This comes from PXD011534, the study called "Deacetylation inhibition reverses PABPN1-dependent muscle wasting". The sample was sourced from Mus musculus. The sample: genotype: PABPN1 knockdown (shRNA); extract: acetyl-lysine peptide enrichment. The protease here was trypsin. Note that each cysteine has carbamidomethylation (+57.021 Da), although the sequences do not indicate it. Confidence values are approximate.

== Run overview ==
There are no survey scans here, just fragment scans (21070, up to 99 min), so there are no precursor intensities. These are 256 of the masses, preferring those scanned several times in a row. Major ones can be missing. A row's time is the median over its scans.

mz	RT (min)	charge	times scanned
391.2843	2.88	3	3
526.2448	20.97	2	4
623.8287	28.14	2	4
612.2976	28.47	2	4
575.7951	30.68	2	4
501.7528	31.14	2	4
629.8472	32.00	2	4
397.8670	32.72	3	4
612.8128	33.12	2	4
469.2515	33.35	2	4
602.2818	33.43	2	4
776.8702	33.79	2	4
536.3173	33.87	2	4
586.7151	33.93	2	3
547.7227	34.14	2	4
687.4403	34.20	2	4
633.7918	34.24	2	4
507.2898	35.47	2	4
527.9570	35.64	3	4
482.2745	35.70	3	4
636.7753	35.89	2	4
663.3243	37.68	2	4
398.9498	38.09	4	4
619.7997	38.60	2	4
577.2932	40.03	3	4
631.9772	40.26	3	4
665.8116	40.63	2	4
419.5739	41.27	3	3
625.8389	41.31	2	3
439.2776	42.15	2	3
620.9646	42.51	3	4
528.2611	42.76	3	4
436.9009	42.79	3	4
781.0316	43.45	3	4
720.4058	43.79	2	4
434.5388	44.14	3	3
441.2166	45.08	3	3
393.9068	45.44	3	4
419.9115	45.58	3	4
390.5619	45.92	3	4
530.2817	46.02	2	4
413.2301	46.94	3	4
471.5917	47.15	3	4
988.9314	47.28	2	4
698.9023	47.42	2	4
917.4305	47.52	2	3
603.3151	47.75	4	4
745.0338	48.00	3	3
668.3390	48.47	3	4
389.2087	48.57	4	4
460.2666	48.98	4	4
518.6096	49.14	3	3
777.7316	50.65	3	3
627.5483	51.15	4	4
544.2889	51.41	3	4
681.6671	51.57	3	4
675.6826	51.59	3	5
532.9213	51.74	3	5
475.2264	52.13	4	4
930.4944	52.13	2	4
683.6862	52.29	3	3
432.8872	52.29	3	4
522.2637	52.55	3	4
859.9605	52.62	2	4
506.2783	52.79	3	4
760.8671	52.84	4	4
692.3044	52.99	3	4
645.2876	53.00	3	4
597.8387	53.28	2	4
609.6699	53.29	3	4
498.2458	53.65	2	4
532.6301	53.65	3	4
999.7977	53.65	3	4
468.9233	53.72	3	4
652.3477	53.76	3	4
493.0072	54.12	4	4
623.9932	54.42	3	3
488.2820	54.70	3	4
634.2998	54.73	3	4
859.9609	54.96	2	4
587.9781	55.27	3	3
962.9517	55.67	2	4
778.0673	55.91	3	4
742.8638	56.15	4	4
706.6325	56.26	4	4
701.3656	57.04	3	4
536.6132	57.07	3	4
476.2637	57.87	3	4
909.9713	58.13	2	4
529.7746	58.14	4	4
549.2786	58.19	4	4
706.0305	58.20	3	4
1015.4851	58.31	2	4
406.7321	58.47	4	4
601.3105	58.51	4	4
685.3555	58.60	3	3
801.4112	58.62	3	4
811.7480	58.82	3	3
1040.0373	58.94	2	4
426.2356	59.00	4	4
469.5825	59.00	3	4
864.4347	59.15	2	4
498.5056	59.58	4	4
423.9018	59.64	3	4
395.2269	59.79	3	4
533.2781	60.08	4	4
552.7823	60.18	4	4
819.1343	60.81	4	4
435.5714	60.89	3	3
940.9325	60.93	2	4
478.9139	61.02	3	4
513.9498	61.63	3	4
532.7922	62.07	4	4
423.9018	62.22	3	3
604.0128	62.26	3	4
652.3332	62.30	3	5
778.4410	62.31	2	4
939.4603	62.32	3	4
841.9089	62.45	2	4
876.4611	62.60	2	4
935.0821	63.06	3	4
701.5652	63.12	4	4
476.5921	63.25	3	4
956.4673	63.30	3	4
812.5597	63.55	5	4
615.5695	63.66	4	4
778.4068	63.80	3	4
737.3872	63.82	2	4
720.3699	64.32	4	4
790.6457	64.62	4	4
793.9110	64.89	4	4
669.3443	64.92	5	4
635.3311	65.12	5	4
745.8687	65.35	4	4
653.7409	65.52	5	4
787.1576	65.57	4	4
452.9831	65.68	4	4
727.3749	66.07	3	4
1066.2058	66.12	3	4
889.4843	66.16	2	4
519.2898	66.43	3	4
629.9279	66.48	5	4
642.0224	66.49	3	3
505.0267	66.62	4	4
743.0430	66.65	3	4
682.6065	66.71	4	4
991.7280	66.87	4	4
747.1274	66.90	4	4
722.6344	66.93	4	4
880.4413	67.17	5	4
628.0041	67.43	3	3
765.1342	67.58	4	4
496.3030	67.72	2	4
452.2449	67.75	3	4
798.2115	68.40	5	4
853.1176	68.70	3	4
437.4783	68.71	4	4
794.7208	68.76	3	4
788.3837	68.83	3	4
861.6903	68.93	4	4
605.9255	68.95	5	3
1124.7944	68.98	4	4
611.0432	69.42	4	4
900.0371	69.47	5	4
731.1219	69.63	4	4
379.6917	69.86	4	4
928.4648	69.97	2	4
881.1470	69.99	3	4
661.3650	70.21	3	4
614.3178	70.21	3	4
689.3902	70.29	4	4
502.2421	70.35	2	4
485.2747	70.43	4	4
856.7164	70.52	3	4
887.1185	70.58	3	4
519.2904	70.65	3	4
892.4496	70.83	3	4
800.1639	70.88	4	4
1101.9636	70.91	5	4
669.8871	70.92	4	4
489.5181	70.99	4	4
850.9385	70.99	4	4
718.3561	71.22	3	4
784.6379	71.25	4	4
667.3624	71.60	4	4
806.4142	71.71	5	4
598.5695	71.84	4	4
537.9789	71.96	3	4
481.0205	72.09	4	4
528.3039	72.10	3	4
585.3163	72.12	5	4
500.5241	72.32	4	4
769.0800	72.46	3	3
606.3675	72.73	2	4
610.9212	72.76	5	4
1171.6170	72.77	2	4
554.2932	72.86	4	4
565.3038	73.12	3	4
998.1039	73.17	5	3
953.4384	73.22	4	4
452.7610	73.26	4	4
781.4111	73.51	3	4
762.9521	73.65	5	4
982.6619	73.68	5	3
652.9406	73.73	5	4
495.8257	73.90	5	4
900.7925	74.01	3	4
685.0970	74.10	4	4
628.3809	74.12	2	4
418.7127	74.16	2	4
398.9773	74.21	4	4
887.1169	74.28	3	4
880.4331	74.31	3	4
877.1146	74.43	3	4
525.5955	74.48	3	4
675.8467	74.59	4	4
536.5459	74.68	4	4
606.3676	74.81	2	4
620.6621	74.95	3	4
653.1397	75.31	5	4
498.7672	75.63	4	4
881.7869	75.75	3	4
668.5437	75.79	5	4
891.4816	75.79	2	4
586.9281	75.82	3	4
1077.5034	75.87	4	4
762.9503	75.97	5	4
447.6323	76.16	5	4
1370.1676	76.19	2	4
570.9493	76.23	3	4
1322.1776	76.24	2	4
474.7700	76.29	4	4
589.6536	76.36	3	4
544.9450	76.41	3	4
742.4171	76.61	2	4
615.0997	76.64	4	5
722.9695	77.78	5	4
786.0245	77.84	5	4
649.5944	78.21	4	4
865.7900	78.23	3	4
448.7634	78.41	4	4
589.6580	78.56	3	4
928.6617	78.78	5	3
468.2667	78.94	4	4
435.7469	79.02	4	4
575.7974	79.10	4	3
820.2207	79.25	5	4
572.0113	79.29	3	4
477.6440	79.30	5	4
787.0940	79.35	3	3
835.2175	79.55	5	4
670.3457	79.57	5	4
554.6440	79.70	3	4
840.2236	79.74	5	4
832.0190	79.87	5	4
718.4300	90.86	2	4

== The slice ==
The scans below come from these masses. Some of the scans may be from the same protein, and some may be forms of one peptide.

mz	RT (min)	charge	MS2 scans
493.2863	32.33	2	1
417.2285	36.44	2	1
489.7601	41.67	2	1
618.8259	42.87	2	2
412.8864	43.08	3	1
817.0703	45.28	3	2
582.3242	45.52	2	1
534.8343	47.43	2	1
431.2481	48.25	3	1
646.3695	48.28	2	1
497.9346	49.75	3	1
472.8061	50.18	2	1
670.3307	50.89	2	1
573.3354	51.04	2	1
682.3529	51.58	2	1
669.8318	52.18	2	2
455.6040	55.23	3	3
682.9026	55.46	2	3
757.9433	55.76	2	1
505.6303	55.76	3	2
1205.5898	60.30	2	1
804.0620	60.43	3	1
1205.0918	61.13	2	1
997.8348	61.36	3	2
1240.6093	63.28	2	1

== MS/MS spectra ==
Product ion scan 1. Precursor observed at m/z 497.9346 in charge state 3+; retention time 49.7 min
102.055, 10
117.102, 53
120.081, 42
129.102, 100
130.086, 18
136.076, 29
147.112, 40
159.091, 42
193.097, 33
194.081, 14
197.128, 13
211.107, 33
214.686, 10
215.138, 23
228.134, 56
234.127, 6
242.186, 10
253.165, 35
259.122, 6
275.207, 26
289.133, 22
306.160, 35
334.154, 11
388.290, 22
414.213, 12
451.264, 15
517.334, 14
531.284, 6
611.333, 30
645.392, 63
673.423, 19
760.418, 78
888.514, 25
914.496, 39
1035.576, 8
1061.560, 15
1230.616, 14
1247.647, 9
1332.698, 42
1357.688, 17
Peak labels:
147.11	y1 +K
275.21	y2 +K
388.29	y3 +I
517.33	y4 +E
645.39	y6 +GA
760.42	y7 +D
228.13	b2 +VQ
414.21	b3 +W
129.10	y1-H2O
130.09	y1-NH3
211.11	b2-NH3
242.19	internal IK
306.16	internal WF-CO
334.15	internal WF
102.06	Imm-E
120.08	Imm-F
159.09	Imm-W
Match: VQWFK[Acetyl]DGAEIKK with an M+1 precursor
Conf.: 0.99
Competing matches: none close
Protein: Titin (Ttn, A2ASS6)

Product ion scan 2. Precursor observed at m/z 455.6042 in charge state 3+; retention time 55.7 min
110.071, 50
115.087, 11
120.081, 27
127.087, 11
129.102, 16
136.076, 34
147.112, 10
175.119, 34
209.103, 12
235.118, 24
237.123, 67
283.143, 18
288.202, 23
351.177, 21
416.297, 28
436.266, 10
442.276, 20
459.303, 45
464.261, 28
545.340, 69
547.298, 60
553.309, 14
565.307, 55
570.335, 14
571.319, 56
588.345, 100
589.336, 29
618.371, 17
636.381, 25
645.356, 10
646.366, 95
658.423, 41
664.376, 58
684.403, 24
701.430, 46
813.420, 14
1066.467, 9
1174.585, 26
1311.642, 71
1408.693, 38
Peak labels:
175.12	y1 +R
288.20	y2 +L
459.30	y3 +K[Carbamyl]
588.35	y4 +E
701.43	y5 +I
351.18	b4
464.26	b5 +L
565.31	b6 +T
664.38	b7 +V
442.28	y3-NH3
570.34	y4-H2O
571.32	y4-NH3
684.40	y5-NH3
547.30	b6-H2O
646.37	b7-H2O
115.09	a2
436.27	a5
636.38	a7
209.10	internal AH
110.07	Imm-H
Match: AAAHLTVIEK[Carbamyl]LR
Conf.: 0.90
Competing matches: none close
Protein: Titin (Ttn, A2ASS6)

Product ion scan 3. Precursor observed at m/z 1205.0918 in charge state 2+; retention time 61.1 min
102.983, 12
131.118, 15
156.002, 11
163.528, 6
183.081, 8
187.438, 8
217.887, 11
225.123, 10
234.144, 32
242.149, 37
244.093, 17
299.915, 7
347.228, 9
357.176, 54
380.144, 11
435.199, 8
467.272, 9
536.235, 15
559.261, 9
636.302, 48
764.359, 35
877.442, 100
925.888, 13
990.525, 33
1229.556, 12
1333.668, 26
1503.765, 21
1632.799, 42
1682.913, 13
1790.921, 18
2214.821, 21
Peak labels:
234.14	y2 +SK
347.23	y3 +I
636.30	y5 +CE
764.36	y6 +Q
877.44	y7 +L
990.53	y8 +I
1333.67	y11 +DEV
1503.77	y12 +K[Acetyl]
1632.80	y13 +E
242.15	b2 +LQ
357.18	b3 +D
225.12	b2-NH3
244.09	internal QD
380.14	internal DYT
Match: LQDYTGVEK[Acetyl]DEVILQCEISK
Conf.: 0.99
Competing matches: none close
Protein: Titin (Ttn, A2ASS6)

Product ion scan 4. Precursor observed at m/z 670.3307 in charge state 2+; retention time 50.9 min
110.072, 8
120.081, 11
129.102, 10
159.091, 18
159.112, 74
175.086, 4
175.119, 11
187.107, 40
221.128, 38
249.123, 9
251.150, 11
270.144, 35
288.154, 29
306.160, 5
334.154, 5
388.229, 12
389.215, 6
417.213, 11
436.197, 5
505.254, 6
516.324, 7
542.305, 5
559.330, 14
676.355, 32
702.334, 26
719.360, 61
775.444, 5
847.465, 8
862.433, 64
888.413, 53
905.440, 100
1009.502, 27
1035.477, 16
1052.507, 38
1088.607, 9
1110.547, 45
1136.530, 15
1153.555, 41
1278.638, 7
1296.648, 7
Peak labels:
175.12	y1 +R
388.23	y3 +VN
559.33	y4 +K[Carbamyl]
719.36	y5 +C
905.44	y6 +W
1052.51	y7 +F
1153.56	y8 +T
187.11	b2 +SV
288.15	b3 +T
542.31	y4-NH3
702.33	y5-NH3
888.41	y6-NH3
1035.48	y7-NH3
1136.53	y8-NH3
270.14	b3-H2O
417.21	b4-H2O
159.11	a2
221.13	internal TF-CO
249.12	internal TF
306.16	internal FW-CO
334.15	internal FW
120.08	Imm-F
159.09	Imm-W
Match: SVTFWCK[Carbamyl]VNR
Conf.: 0.90
Competing matches: none close
Protein: Titin (Ttn, A2ASS6)

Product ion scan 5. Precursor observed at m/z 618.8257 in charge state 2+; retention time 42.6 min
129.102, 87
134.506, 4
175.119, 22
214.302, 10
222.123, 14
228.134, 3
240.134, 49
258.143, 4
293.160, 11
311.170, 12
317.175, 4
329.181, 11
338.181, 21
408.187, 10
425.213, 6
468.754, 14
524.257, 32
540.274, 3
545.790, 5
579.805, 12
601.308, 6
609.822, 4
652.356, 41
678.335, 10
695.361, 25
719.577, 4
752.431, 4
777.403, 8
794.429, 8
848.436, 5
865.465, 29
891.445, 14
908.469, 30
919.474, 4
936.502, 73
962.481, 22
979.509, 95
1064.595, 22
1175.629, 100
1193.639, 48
Peak labels:
175.12	y1 +R
338.18	y2 +Y
524.26	y3 +W
695.36	y4 +K[Carbamyl]
794.43	y5 +V
908.47	y6 +N
979.51	y7 +A
258.14	b2 +EK
329.18	b3 +A
678.34	y4-NH3
777.40	y5-NH3
891.45	y6-NH3
962.48	y7-NH3
545.79	y8-NH3 2+
240.13	b2-H2O
311.17	b3-H2O
425.21	b4-H2O
609.82	precursor-H2O 2+
Match: EKANVK[Carbamyl]WYR
Conf.: 0.90
Competing matches: none close
Protein: Titin (Ttn, A2ASS6)

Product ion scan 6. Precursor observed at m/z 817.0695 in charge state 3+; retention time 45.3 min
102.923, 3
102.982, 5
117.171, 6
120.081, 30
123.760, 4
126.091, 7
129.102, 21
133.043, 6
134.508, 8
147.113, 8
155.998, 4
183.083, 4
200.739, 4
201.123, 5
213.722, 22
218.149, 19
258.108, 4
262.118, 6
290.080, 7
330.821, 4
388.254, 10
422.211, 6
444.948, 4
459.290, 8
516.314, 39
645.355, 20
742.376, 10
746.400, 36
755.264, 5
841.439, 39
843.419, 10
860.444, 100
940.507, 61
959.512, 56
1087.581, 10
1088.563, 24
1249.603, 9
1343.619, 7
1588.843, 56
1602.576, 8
Peak labels:
147.11	y1 +K
218.15	y2 +A
388.25	y3 +K[Acetyl]
459.29	y4 +A
516.31	y5 +G
645.36	y6 +E
746.40	y7 +T
860.44	y8 +N
959.51	y9 +V
1088.56	y10 +E
742.38	b6
841.44	b7 +V
940.51	b8 +V
1087.58	b9 +F
129.10	y1-H2O
201.12	y2-NH3
843.42	y8-NH3
422.21	y8-NH3 2+
258.11	internal EQ
262.12	internal FN
290.08	internal CE
120.08	Imm-F
126.09	Imm-K(ac)-NH3
133.04	Imm-C(cam)
Match: VKEQQEVVFNCEVNTEGAK[Acetyl]AK
Conf.: 0.99
Competing matches: none close
Protein: Titin (Ttn, A2ASS6)

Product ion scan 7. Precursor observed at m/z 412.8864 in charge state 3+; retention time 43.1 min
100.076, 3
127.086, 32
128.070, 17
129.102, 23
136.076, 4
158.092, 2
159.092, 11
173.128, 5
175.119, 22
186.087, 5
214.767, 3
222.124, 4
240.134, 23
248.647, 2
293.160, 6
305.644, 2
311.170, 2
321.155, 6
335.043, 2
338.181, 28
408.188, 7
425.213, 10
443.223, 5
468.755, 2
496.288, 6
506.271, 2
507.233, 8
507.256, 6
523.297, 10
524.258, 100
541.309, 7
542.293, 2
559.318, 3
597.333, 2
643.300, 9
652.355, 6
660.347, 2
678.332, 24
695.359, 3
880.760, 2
Peak labels:
175.12	y1 +R
338.18	y2 +Y
524.26	y3 +W
443.22	b4
542.29	b5 +V
158.09	y1-NH3
321.16	y2-NH3
507.23	y3-NH3
240.13	b2-H2O
311.17	b3-H2O
425.21	b4-H2O
186.09	internal AN
136.08	Imm-Y
159.09	Imm-W
Match: EKANVK[Acetyl]WYR with an M+1 precursor
Conf.: 0.90
Competing matches: none close
Protein: Titin (Ttn, A2ASS6)

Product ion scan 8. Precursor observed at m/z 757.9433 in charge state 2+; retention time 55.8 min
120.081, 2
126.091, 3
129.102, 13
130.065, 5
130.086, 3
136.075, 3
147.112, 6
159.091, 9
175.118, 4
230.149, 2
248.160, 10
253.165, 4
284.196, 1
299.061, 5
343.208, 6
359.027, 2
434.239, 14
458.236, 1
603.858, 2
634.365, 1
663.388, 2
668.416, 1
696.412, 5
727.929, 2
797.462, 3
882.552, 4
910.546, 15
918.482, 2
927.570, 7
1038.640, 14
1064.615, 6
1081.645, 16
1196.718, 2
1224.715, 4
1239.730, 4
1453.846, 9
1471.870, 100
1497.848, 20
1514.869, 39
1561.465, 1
Peak labels:
147.11	y1 +K
248.16	y2 +T
434.24	y3 +W
696.41	b6
797.46	b7 +T
910.55	b8 +L
1081.65	b9 +K[Carbamyl]
634.37	b10 2+ +W
129.10	y1-H2O
130.09	y1-NH3
230.15	y2-H2O
1064.62	b9-NH3
668.42	a6
882.55	a8
1514.87	precursor
159.09	Imm-W
Match: VNRLNVTLK[Carbamyl]WTK
Conf.: 0.90
Competing matches: none close
Protein: Titin (Ttn, A2ASS6)

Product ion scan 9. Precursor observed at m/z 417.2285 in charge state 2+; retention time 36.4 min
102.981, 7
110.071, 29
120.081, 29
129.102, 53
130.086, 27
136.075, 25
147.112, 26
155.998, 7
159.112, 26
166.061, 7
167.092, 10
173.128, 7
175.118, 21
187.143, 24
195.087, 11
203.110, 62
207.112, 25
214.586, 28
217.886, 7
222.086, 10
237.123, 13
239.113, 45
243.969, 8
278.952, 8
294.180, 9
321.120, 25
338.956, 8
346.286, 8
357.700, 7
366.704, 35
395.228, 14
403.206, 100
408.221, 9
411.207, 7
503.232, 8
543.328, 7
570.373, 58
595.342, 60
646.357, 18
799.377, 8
Peak labels:
147.11	y1 +K
294.18	y2 +F
395.23	y3 +T
595.34	y5 +SI
366.70	y6 2+ +H
239.11	b2 +TH
129.10	y1-H2O
130.09	y1-NH3
357.70	y6-H2O 2+
408.22	precursor-H2O 2+
110.07	Imm-H
120.08	Imm-F
Match: THSITFK
Conf.: 0.85
Competing matches: none of these (confidence 0.15)
Protein: Titin (Ttn, A2ASS6)

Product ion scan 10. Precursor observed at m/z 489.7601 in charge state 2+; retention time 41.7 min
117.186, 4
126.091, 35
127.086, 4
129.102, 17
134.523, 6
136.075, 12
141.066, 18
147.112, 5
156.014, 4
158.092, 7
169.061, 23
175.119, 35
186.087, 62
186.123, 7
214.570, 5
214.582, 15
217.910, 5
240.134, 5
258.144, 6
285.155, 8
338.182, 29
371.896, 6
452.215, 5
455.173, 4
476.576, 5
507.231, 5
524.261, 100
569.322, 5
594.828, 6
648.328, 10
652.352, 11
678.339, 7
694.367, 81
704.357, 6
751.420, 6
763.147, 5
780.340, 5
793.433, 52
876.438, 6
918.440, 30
Against scan 5, this peptide measures about 258.13 Da lighter. The peaks in common include scan 5's y1, y2 and y3.
Peak labels:
175.12	y1 +R
338.18	y2 +Y
524.26	y3 +W
694.37	y4 +K[Acetyl]
793.43	y5 +V
186.09	b2 +AN
285.16	b3 +V
507.23	y3-NH3
169.06	b2-NH3
158.09	a2
126.09	Imm-K(ac)-NH3
136.08	Imm-Y
Match: ANVK[Acetyl]WYR
Conf.: 0.99
Competing matches: none close
Protein: Titin (Ttn, A2ASS6)

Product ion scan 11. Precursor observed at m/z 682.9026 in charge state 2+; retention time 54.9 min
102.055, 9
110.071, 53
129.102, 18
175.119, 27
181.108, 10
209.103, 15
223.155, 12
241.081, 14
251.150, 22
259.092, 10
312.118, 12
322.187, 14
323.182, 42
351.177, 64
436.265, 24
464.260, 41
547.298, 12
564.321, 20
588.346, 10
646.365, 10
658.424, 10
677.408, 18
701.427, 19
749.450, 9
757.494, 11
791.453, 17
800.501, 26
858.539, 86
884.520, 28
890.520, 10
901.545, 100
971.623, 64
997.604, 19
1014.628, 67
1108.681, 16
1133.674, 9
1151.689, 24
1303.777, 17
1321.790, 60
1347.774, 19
The same neutral mass as scan 2, at another charge. Shared peaks include that scan's b4, b5, y1, y4 and y5.
Peak labels:
175.12	y1 +R
588.35	y4 +EK[Carbamyl]L
701.43	y5 +I
800.50	y6 +V
901.55	y7 +T
1014.63	y8 +L
1151.69	y9 +H
351.18	b4
464.26	b5 +L
884.52	y7-NH3
997.60	y8-NH3
1133.67	y9-H2O
547.30	b6-H2O
646.37	b7-H2O
323.18	a4
436.27	a5
181.11	internal AH-CO
209.10	internal AH
223.16	internal HL-CO
251.15	internal HL
322.19	internal AHL
102.06	Imm-E
110.07	Imm-H
Match: AAAHLTVIEK[Carbamyl]LR
Conf.: 0.80
Competing matches: none of these (confidence 0.20)
Protein: Titin (Ttn, A2ASS6), if the peptide is right

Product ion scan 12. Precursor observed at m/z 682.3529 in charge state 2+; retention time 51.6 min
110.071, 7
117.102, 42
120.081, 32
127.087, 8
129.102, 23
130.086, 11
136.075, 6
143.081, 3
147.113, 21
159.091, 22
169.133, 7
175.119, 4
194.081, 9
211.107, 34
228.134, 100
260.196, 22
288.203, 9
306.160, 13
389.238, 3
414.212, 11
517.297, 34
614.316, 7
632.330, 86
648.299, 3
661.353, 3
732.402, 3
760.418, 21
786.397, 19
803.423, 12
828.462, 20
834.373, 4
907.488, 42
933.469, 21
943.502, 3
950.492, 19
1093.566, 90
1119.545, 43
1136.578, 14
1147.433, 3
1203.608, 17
Peak labels:
147.11	y1 +K
260.20	y2 +I
389.24	y3 +E
517.30	y5 +GA
632.33	y6 +D
803.42	y7 +K[Carbamyl]
950.49	y8 +F
1136.58	y9 +W
228.13	b2 +VQ
414.21	b3 +W
129.10	y1-H2O
130.09	y1-NH3
614.32	y6-H2O
786.40	y7-NH3
933.47	y8-NH3
1119.55	y9-NH3
211.11	b2-NH3
120.08	Imm-F
159.09	Imm-W
Match: VQWFK[Carbamyl]DGAEIK
Conf.: 0.90
Competing matches: none close
Protein: Titin (Ttn, A2ASS6)

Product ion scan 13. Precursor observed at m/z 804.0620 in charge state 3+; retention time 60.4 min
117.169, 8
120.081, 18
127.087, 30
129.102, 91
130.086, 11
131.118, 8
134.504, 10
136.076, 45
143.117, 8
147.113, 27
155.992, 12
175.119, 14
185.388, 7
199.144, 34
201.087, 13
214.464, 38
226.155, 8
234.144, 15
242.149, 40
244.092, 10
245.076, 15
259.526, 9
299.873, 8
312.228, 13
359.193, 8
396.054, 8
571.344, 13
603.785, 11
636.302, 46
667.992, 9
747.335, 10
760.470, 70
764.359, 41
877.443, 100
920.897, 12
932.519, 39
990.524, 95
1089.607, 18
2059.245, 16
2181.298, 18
Peak labels:
147.11	y1 +K
234.14	y2 +S
636.30	y5 +CEI
764.36	y6 +Q
877.44	y7 +L
990.52	y8 +I
242.15	b2 +LQ
129.10	y1-H2O
130.09	y1-NH3
747.34	y6-NH3
244.09	internal QD
245.08	internal DE
136.08	Imm-Y
143.12	Imm-K(ac)
Match: LQDYTGVEK[Acetyl]DEVILQCEISK with an M+1 precursor
Conf.: 0.90
Competing matches: none close
Protein: Titin (Ttn, A2ASS6)

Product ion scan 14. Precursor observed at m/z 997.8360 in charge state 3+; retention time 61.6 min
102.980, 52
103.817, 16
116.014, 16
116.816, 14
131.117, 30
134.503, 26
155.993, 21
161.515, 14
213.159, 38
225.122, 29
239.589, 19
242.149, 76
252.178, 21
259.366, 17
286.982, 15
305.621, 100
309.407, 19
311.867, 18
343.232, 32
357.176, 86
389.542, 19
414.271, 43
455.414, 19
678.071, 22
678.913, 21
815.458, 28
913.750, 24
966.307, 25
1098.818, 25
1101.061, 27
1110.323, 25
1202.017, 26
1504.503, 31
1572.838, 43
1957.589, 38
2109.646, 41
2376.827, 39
Peak labels:
343.23	y3 +PVK
414.27	y4 +A
815.46	y8
242.15	b2 +LQ
357.18	b3 +D
225.12	b2-NH3
Match: LQDYTGVEK[Acetyl]DEVILQCEISKADAPVK with an M+1 precursor
Conf.: 0.50
Competing matches: LQDYTGVEK[Acetyl]DEVILQ[Deamidated]CEISKADAPVK (confidence 0.10); none of these (confidence 0.40)
The extra dalton could be deamidation or an isotope peak.
Protein: Titin (Ttn, A2ASS6), if the peptide is right

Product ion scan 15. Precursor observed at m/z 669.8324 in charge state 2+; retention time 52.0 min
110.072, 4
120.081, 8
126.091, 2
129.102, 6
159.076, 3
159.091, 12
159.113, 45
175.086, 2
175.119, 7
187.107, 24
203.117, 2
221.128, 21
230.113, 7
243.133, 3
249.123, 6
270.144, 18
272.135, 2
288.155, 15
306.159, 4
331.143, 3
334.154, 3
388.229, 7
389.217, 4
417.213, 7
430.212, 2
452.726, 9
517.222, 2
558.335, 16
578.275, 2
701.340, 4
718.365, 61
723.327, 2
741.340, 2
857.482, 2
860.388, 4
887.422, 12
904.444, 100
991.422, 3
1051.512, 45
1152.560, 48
Against scan 4, the neutral mass is about 1.00 Da lighter. Shared peaks include scan 4's b2, b3, y1 and y3. Moved by the same mass: scan 4's y4 to 558.34, y5 to 718.37, y6 to 904.44, y7 to 1051.51, y8 to 1152.56.
Peak labels:
175.12	y1 +R
388.23	y3 +VN
558.34	y4 +K[Acetyl]
718.37	y5 +C
904.44	y6 +W
452.73	y6 2+
1051.51	y7 +F
1152.56	y8 +T
187.11	b2 +SV
288.16	b3 +T
272.14	y2-NH3
701.34	y5-NH3
887.42	y6-NH3
270.14	b3-H2O
417.21	b4-H2O
159.11	a2
221.13	internal TF-CO
249.12	internal TF
306.16	internal FW-CO
331.14	internal CK[Acetyl]
334.15	internal FW
430.21	internal CK[Acetyl]V
517.22	internal WCK[Acetyl]
120.08	Imm-F
126.09	Imm-K(ac)-NH3
159.09	Imm-W
Match: SVTFWCK[Acetyl]VNR
Conf.: 0.99
Competing matches: none close
Protein: Titin (Ttn, A2ASS6)

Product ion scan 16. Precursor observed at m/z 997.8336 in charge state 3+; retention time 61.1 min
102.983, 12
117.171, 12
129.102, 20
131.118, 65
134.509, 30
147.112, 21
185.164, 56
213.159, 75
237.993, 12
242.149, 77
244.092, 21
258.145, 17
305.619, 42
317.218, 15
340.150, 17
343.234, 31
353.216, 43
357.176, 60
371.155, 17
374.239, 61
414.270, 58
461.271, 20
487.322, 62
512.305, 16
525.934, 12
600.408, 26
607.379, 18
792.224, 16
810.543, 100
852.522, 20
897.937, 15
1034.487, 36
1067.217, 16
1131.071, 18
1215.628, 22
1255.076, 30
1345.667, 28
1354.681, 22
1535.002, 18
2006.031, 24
Peak labels:
147.11	y1 +K
343.23	y3 +PV
414.27	y4 +A
1345.67	y12
242.15	b2 +LQ
357.18	b3 +D
129.10	y1-H2O
340.15	b3-NH3
258.15	internal TGV
Match: LQDYTGVEK[Acetyl]DEVILQCEISKADAPVK with an M+1 precursor
Conf.: 0.60
Competing matches: none of these (confidence 0.40)
Protein: Titin (Ttn, A2ASS6), if the peptide is right

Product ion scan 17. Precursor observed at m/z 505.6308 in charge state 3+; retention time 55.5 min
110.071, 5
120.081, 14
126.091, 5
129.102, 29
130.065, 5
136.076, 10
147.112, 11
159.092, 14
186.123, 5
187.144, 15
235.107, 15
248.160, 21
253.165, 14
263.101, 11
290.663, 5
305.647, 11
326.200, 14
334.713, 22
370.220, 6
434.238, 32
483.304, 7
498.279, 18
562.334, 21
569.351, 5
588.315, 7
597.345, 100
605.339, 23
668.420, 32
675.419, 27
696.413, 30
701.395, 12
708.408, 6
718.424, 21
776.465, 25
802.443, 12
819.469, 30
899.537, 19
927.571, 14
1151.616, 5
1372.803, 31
The same neutral mass as scan 8, at another charge and at about the same time. The peaks in common include scan 8's b6, y1, y2 and y3.
Peak labels:
147.11	y1 +K
248.16	y2 +T
434.24	y3 +W
605.34	y4 +K[Carbamyl]
718.42	y5 +L
819.47	y6 +T
708.41	y11 2+
370.22	b3 +VNR
483.30	b4 +L
597.35	b5 +N
696.41	b6 +V
129.10	y1-H2O
588.32	y4-NH3
701.40	y5-NH3
802.44	y6-NH3
290.66	b5-NH3 2+
186.12	a2
569.35	a5
668.42	a6
498.28	internal NRLN
159.09	Imm-W
Match: VNRLNVTLK[Carbamyl]WTK
Conf.: 0.90
Competing matches: none close
Protein: Titin (Ttn, A2ASS6)

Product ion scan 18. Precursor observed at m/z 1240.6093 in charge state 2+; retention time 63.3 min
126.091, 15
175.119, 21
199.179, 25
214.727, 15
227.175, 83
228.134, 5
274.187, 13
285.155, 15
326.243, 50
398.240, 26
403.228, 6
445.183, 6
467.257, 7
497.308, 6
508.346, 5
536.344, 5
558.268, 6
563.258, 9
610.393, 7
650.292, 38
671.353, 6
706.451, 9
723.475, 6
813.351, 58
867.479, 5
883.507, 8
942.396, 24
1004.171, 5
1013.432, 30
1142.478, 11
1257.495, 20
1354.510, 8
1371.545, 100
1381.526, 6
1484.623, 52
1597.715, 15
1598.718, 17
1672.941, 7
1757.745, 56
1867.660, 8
Peak labels:
175.12	y1 +R
274.19	y2 +V
403.23	y3 +E
563.26	y4 +C
650.29	y5 +S
813.35	y6 +Y
942.40	y7 +E
1013.43	y8 +A
1142.48	y9 +E
1257.50	y10 +D
1371.55	y11 +N
1484.62	y12 +L
1597.72	y13 +L
1757.75	y14 +C
227.18	b2 +IL
326.24	b3 +V
723.48	b6 +INK[Acetyl]
883.51	b7 +C
1354.51	y11-NH3
536.34	b5-NH3
706.45	b6-NH3
199.18	a2
228.13	internal IN
285.16	internal NK[Acetyl]
398.24	internal INK[Acetyl]
445.18	internal NK[Acetyl]C
497.31	internal VINK[Acetyl]
558.27	internal INK[Acetyl]C
126.09	Imm-K(ac)-NH3
1598.72	y13 isotope
Match: ILVINK[Acetyl]CLLNDEAEYSCEVR
Conf.: 0.99
Competing matches: none close
Protein: Titin (Ttn, A2ASS6)

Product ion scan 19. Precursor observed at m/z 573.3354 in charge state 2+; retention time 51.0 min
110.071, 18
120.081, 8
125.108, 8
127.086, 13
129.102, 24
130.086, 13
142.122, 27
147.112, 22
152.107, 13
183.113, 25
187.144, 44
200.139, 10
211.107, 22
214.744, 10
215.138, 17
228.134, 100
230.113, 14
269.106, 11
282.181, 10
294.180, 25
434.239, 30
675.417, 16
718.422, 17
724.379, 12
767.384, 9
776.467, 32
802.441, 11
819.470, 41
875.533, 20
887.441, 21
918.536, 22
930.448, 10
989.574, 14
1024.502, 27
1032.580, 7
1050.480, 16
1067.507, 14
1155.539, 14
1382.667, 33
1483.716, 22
Against scan 17, the neutral mass is about 369.21 Da lighter. The peaks in common include scan 17's y1, y3, y5 and y6. Moved by the same mass: scan 17's b5 to 228.13 (b2 here).
Peak labels:
147.11	y1 +K
434.24	y3 +WT
718.42	y5 +LK[Carbamyl]
819.47	y6 +T
918.54	y7 +V
1032.58	y8 +N
228.13	b2 +LN
129.10	y1-H2O
130.09	y1-NH3
802.44	y6-NH3
211.11	b2-NH3
200.14	a2
Match: LNVTLK[Carbamyl]WTK
Conf.: 0.90
Competing matches: none close
Protein: Titin (Ttn, A2ASS6)

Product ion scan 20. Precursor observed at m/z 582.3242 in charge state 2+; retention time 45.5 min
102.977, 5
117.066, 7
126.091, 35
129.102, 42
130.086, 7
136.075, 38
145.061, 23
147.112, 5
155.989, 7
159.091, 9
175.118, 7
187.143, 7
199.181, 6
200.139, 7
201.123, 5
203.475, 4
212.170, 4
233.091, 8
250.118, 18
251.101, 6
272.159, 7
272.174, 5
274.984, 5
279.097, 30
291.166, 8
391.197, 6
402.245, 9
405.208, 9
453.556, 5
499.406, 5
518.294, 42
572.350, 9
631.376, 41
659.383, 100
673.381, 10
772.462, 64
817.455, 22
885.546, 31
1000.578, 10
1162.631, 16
Peak labels:
175.12	y1 +R
402.25	y4 +GAV
572.35	y5 +K[Acetyl]
659.38	y6 +S
772.46	y7 +I
885.55	y8 +I
1000.58	y9 +D
279.10	b2 +YD
251.10	a2
201.12	internal IS
126.09	Imm-K(ac)-NH3
136.08	Imm-Y
Match: YDIISK[Acetyl]GAVR
Conf.: 0.99
Competing matches: none close
Protein: Titin (Ttn, A2ASS6)

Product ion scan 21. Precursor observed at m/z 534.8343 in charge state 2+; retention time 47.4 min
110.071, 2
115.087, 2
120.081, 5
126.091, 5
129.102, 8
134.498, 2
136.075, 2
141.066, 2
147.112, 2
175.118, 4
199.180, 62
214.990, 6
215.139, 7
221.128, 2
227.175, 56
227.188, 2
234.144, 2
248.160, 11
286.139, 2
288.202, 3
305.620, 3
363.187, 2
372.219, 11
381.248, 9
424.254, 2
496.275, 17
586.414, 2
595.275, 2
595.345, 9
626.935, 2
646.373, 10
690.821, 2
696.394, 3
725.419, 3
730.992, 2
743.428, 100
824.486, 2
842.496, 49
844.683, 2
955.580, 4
Peak labels:
147.11	y1 +K
248.16	y2 +T
363.19	y3 +D
646.37	y5 +LK[Acetyl]
743.43	y6 +P
372.22	y6 2+
842.50	y7 +V
955.58	y8 +I
227.18	b2 +II
129.10	y1-H2O
725.42	y6-H2O
824.49	y7-H2O
199.18	a2
286.14	internal K[Acetyl]D
381.25	internal PLK[Acetyl]
496.28	internal PLK[Acetyl]D
126.09	Imm-K(ac)-NH3
Match: IIVPLK[Acetyl]DTK
Conf.: 0.99
Competing matches: none close
Protein: Titin (Ttn, A2ASS6)

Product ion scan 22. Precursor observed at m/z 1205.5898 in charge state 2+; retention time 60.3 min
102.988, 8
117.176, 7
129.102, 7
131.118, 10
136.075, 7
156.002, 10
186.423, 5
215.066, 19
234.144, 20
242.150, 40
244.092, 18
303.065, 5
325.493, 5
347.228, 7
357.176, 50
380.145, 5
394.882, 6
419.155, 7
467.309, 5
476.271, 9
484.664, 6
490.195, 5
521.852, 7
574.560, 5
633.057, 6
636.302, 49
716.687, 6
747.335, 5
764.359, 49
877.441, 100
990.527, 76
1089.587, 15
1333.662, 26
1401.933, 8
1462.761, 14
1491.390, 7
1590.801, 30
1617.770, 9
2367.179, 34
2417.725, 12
Peak labels:
234.14	y2 +SK
347.23	y3 +I
476.27	y4 +E
636.30	y5 +C
764.36	y6 +Q
877.44	y7 +L
990.53	y8 +I
1089.59	y9 +V
1333.66	y11 +DE
242.15	b2 +LQ
357.18	b3 +D
129.10	y1-H2O
747.34	y6-NH3
244.09	internal QD
380.15	internal DYT
490.20	internal CEIS
136.08	Imm-Y
Match: LQDYTGVEK[Acetyl]DEVILQCEISK with an M+1 precursor
Conf.: 0.99
Competing matches: none close
Protein: Titin (Ttn, A2ASS6)

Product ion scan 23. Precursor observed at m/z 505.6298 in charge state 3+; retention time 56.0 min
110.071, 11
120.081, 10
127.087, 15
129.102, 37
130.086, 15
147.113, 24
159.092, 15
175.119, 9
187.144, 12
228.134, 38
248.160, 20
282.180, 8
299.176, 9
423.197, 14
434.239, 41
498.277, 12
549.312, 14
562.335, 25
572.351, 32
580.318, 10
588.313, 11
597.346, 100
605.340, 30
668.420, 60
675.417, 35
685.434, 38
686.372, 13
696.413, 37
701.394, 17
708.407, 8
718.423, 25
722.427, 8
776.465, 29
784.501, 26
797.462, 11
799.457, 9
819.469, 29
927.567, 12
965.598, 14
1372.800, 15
Same precursor as scan 17 and at about the same time. The peaks in common include that scan's b6, y1, y2, y3, y4, y5, y6 and y11 2+.
Peak labels:
147.11	y1 +K
248.16	y2 +T
434.24	y3 +W
605.34	y4 +K[Carbamyl]
718.42	y5 +L
819.47	y6 +T
708.41	y11 2+
597.35	b5
299.18	b5 2+
696.41	b6 +V
797.46	b7 +T
129.10	y1-H2O
130.09	y1-NH3
588.31	y4-NH3
701.39	y5-NH3
580.32	b5-NH3
668.42	a6
228.13	internal LN
498.28	internal NRLN
159.09	Imm-W
Match: VNRLNVTLK[Carbamyl]WTK
Conf.: 0.90
Competing matches: none close
Protein: Titin (Ttn, A2ASS6)

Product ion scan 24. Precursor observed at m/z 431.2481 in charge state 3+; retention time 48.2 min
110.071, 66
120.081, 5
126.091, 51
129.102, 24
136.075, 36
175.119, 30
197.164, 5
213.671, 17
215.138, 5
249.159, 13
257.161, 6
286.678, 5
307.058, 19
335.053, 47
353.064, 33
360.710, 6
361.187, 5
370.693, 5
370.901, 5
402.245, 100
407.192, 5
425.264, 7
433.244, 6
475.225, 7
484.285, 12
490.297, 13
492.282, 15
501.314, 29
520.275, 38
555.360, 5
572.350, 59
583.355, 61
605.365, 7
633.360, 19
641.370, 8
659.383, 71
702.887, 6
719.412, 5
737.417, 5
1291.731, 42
Compared with scan 20, the neutral mass is about 128.09 Da heavier. Shared peaks include scan 20's y1, y4, y5 and y6. Moved by the same mass: that scan's b2 to 407.19 (b3 here).
Peak labels:
175.12	y1 +R
402.25	y4 +GAV
572.35	y5 +K[Acetyl]
286.68	y5 2+
659.38	y6 +S
407.19	b3 +KYD
520.28	b4 +I
633.36	b5 +I
257.16	y2-NH3
641.37	y6-H2O
492.28	y9-NH3 2+
605.37	a5
1291.73	precursor
126.09	Imm-K(ac)-NH3
136.08	Imm-Y
Match: KYDIISK[Acetyl]GAVR
Conf.: 0.99
Competing matches: none close
Protein: Titin (Ttn, A2ASS6)

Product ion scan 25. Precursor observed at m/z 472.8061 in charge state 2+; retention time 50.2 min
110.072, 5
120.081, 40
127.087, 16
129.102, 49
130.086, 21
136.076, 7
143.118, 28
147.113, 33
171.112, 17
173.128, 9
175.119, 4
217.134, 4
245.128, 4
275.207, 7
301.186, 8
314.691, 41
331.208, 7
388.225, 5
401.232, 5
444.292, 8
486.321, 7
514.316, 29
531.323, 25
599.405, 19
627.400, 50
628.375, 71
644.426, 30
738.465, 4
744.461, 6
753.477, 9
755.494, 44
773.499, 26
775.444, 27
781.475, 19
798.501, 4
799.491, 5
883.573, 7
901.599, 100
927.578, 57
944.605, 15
Peak labels:
147.11	y1 +K
401.23	b3 +RML
514.32	b4 +I
627.40	b5 +L
798.50	b6 +K[Carbamyl]
129.10	y1-H2O
130.09	y1-NH3
301.19	y2-NH3
781.48	b6-NH3
486.32	a4
599.41	a5
944.61	precursor
Match: RMLILK[Carbamyl]K
Conf.: 0.90
Competing matches: none close
Protein: Titin (Ttn, A2ASS6)

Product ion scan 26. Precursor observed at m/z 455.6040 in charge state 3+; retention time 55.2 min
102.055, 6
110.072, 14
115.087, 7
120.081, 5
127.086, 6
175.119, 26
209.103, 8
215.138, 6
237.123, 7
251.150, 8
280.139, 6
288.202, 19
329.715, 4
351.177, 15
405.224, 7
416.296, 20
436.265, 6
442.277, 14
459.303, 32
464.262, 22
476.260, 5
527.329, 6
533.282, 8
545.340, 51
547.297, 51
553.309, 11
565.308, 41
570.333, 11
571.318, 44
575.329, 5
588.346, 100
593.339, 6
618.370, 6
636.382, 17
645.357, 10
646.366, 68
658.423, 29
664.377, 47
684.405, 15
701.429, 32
Same precursor as scan 2 and at about the same time. The peaks in common include that scan's b5, b6, b7, y1, y2, y3, y4 and y5.
Peak labels:
175.12	y1 +R
288.20	y2 +L
459.30	y3 +K[Carbamyl]
588.35	y4 +E
701.43	y5 +I
351.18	b4
464.26	b5 +L
565.31	b6 +T
664.38	b7 +V
442.28	y3-NH3
570.33	y4-H2O
571.32	y4-NH3
684.41	y5-NH3
547.30	b6-H2O
646.37	b7-H2O
115.09	a2
436.27	a5
636.38	a7
209.10	internal AH
215.14	internal LT
251.15	internal HL
280.14	internal AAH
102.06	Imm-E
110.07	Imm-H
Match: AAAHLTVIEK[Carbamyl]LR
Conf.: 0.90
Competing matches: none close
Protein: Titin (Ttn, A2ASS6)

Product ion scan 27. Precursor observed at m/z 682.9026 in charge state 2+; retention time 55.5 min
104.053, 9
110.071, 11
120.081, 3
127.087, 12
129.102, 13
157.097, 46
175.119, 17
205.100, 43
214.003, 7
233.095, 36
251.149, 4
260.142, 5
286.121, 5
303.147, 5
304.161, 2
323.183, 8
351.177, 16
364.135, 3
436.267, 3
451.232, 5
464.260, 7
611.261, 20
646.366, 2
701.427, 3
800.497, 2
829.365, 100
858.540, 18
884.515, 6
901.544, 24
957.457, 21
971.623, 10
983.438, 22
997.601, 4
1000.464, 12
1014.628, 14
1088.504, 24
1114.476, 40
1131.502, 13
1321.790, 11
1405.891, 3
Peak labels:
175.12	y1 +R
701.43	y5
800.50	y6 +V
901.54	y7 +T
1014.63	y8 +L
351.18	b4
464.26	b5 +L
884.52	y7-NH3
997.60	y8-NH3
646.37	b7-H2O
323.18	a4
436.27	a5
110.07	Imm-H
Match: AAAHLTVIEK[Carbamyl]LR
Conf.: 0.35
Competing matches: none of these (confidence 0.65)
Protein: Titin (Ttn, A2ASS6), if the peptide is right

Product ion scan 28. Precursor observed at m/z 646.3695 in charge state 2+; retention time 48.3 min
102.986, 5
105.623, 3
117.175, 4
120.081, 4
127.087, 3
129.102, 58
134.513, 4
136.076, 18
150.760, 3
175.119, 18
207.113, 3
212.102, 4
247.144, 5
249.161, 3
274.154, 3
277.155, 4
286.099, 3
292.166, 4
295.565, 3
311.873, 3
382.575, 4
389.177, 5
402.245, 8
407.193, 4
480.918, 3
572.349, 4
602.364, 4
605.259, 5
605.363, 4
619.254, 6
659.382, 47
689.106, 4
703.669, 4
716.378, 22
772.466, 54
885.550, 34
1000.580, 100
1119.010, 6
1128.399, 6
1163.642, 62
Same neutral mass as scan 24, in a different charge state and at about the same time. Recurring here: scan 24's b3, y1, y4, y5 and y6.
Peak labels:
175.12	y1 +R
402.25	y4 +GAV
572.35	y5 +K[Acetyl]
659.38	y6 +S
772.47	y7 +I
885.55	y8 +I
1000.58	y9 +D
1163.64	y10 +Y
292.17	b2 +KY
407.19	b3 +D
274.15	b2-H2O
389.18	b3-H2O
136.08	Imm-Y
Match: KYDIISK[Acetyl]GAVR
Conf.: 0.99
Competing matches: none close
Protein: Titin (Ttn, A2ASS6)

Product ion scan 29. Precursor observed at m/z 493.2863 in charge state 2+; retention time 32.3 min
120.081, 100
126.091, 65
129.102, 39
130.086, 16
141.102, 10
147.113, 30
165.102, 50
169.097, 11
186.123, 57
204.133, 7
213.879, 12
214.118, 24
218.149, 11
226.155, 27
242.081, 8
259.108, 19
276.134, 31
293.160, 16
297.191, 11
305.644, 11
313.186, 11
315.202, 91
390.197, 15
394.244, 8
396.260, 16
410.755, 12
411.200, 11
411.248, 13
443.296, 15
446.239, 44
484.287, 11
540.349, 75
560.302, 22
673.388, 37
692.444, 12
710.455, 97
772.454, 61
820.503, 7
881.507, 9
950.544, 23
Peak labels:
147.11	y1 +K
204.13	y2 +G
390.20	y4 +AD
560.30	y5 +K[Acetyl]
673.39	y6 +I
772.45	y7 +V
214.12	b2 +NV
313.19	b3 +V
129.10	y1-H2O
130.09	y1-NH3
186.12	a2
126.09	Imm-K(ac)-NH3
Match: NVVIK[Acetyl]ADGK
Conf.: 0.99
Competing matches: none close
Protein: Titin (Ttn, A2ASS6)

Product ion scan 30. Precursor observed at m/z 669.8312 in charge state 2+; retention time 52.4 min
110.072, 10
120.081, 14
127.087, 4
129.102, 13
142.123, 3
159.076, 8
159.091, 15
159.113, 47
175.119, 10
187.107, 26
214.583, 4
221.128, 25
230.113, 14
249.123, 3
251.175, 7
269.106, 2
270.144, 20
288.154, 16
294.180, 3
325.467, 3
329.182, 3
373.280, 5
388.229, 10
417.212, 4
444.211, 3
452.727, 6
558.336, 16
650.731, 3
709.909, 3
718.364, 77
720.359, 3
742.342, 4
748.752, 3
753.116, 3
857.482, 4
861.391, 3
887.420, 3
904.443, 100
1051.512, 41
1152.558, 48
Same precursor as scan 15 and at about the same time. Recurring here: that scan's y1, y3, y4, y5, y6, y6 2+, y7 and y8.
Peak labels:
175.12	y1 +R
388.23	y3 +VN
558.34	y4 +K[Acetyl]
718.36	y5 +C
904.44	y6 +W
452.73	y6 2+
1051.51	y7 +F
1152.56	y8 +T
187.11	b2 +SV
288.15	b3 +T
887.42	y6-NH3
444.21	y6-NH3 2+
270.14	b3-H2O
417.21	b4-H2O
159.11	a2
221.13	internal TF-CO
249.12	internal TF
120.08	Imm-F
159.09	Imm-W
Match: SVTFWCK[Acetyl]VNR
Conf.: 0.99
Competing matches: none close
Protein: Titin (Ttn, A2ASS6)

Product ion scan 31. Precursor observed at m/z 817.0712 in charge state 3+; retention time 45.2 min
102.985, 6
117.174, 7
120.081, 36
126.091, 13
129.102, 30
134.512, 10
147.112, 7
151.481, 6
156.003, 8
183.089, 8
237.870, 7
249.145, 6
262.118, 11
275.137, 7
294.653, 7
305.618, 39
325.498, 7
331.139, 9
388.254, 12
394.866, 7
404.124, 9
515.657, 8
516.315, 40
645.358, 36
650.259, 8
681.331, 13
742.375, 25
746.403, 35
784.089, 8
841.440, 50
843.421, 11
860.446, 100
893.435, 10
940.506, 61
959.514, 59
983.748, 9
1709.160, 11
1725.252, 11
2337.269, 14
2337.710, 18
The same precursor as scan 6 and at about the same time. Recurring here: scan 6's b8, y1, y3, y5, y6, y7, y8 and y9.
Peak labels:
147.11	y1 +K
388.25	y3 +K[Acetyl]A
516.32	y5 +GA
645.36	y6 +E
746.40	y7 +T
860.45	y8 +N
959.51	y9 +V
742.38	b6
841.44	b7 +V
940.51	b8 +V
681.33	b11 2+ +FNC
129.10	y1-H2O
843.42	y8-NH3
262.12	internal FN
404.12	internal NCE
120.08	Imm-F
126.09	Imm-K(ac)-NH3
Match: VKEQQEVVFNCEVNTEGAK[Acetyl]AK
Conf.: 0.99
Competing matches: none close
Protein: Titin (Ttn, A2ASS6)

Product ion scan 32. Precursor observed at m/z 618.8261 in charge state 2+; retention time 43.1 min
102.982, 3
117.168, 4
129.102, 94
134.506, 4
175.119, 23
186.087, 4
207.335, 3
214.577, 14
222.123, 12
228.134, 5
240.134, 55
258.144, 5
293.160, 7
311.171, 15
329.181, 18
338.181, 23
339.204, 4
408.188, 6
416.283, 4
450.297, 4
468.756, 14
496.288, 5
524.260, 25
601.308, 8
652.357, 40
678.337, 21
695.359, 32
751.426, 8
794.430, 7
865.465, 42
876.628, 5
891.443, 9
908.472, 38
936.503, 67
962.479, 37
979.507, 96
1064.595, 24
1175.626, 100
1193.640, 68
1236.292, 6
The same precursor as scan 5 and at about the same time. Shared peaks include scan 5's b3, y1, y2, y3, y4, y5, y6 and y7.
Peak labels:
175.12	y1 +R
338.18	y2 +Y
524.26	y3 +W
695.36	y4 +K[Carbamyl]
794.43	y5 +V
908.47	y6 +N
979.51	y7 +A
258.14	b2 +EK
329.18	b3 +A
678.34	y4-NH3
891.44	y6-NH3
962.48	y7-NH3
240.13	b2-H2O
311.17	b3-H2O
186.09	internal AN
Match: EKANVK[Carbamyl]WYR
Conf.: 0.85
Competing matches: none of these (confidence 0.15)
Protein: Titin (Ttn, A2ASS6)

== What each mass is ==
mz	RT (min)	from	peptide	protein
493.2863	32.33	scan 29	NVVIK[Acetyl]ADGK	Ttn
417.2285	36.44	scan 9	THSITFK	Ttn
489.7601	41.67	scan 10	ANVK[Acetyl]WYR	Ttn
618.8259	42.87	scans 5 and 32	EKANVK[Carbamyl]WYR	Ttn
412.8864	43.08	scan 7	EKANVK[Acetyl]WYR with an M+1 precursor	Ttn
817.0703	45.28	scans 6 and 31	VKEQQEVVFNCEVNTEGAK[Acetyl]AK	Ttn
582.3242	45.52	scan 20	YDIISK[Acetyl]GAVR	Ttn
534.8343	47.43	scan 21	IIVPLK[Acetyl]DTK	Ttn
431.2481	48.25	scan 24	KYDIISK[Acetyl]GAVR	Ttn
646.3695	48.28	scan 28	KYDIISK[Acetyl]GAVR	Ttn
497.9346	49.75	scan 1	VQWFK[Acetyl]DGAEIKK with an M+1 precursor	Ttn
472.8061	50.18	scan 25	RMLILK[Carbamyl]K	Ttn
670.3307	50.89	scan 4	SVTFWCK[Carbamyl]VNR	Ttn
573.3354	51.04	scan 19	LNVTLK[Carbamyl]WTK	Ttn
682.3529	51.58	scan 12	VQWFK[Carbamyl]DGAEIK	Ttn
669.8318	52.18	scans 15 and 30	SVTFWCK[Acetyl]VNR	Ttn
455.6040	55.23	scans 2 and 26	AAAHLTVIEK[Carbamyl]LR	Ttn
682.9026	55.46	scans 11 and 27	AAAHLTVIEK[Carbamyl]LR (uncertain)	Ttn, if the peptide is right
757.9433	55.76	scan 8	VNRLNVTLK[Carbamyl]WTK	Ttn
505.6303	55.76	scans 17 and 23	VNRLNVTLK[Carbamyl]WTK	Ttn
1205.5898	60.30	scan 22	LQDYTGVEK[Acetyl]DEVILQCEISK with an M+1 precursor	Ttn
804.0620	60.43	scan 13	LQDYTGVEK[Acetyl]DEVILQCEISK with an M+1 precursor	Ttn
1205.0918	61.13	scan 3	LQDYTGVEK[Acetyl]DEVILQCEISK	Ttn
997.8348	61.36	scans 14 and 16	LQDYTGVEK[Acetyl]DEVILQCEISKADAPVK with an M+1 precursor (uncertain)	Ttn, if the peptide is right
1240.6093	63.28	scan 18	ILVINK[Acetyl]CLLNDEAEYSCEVR	Ttn

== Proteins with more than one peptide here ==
- Scans 1, 2, 3, 4, 5, 6, 7, 8, 9, 10, 12, 13, 15, 17, 18, 19, 20, 21, 22, 23, 24, 25, 26, 28, 29, 30, 31 and 32: 17 peptides of Titin (Ttn, A2ASS6). These scans cover residues 13771-13777, 13813-13832, 13851-13859, 13861-13867, 14193-14204, 14207-14237, 14419-14460, 14539-14557 and 14638-14646 of its 35213 residues. Scans 11, 14, 16 and 27 may belong here too.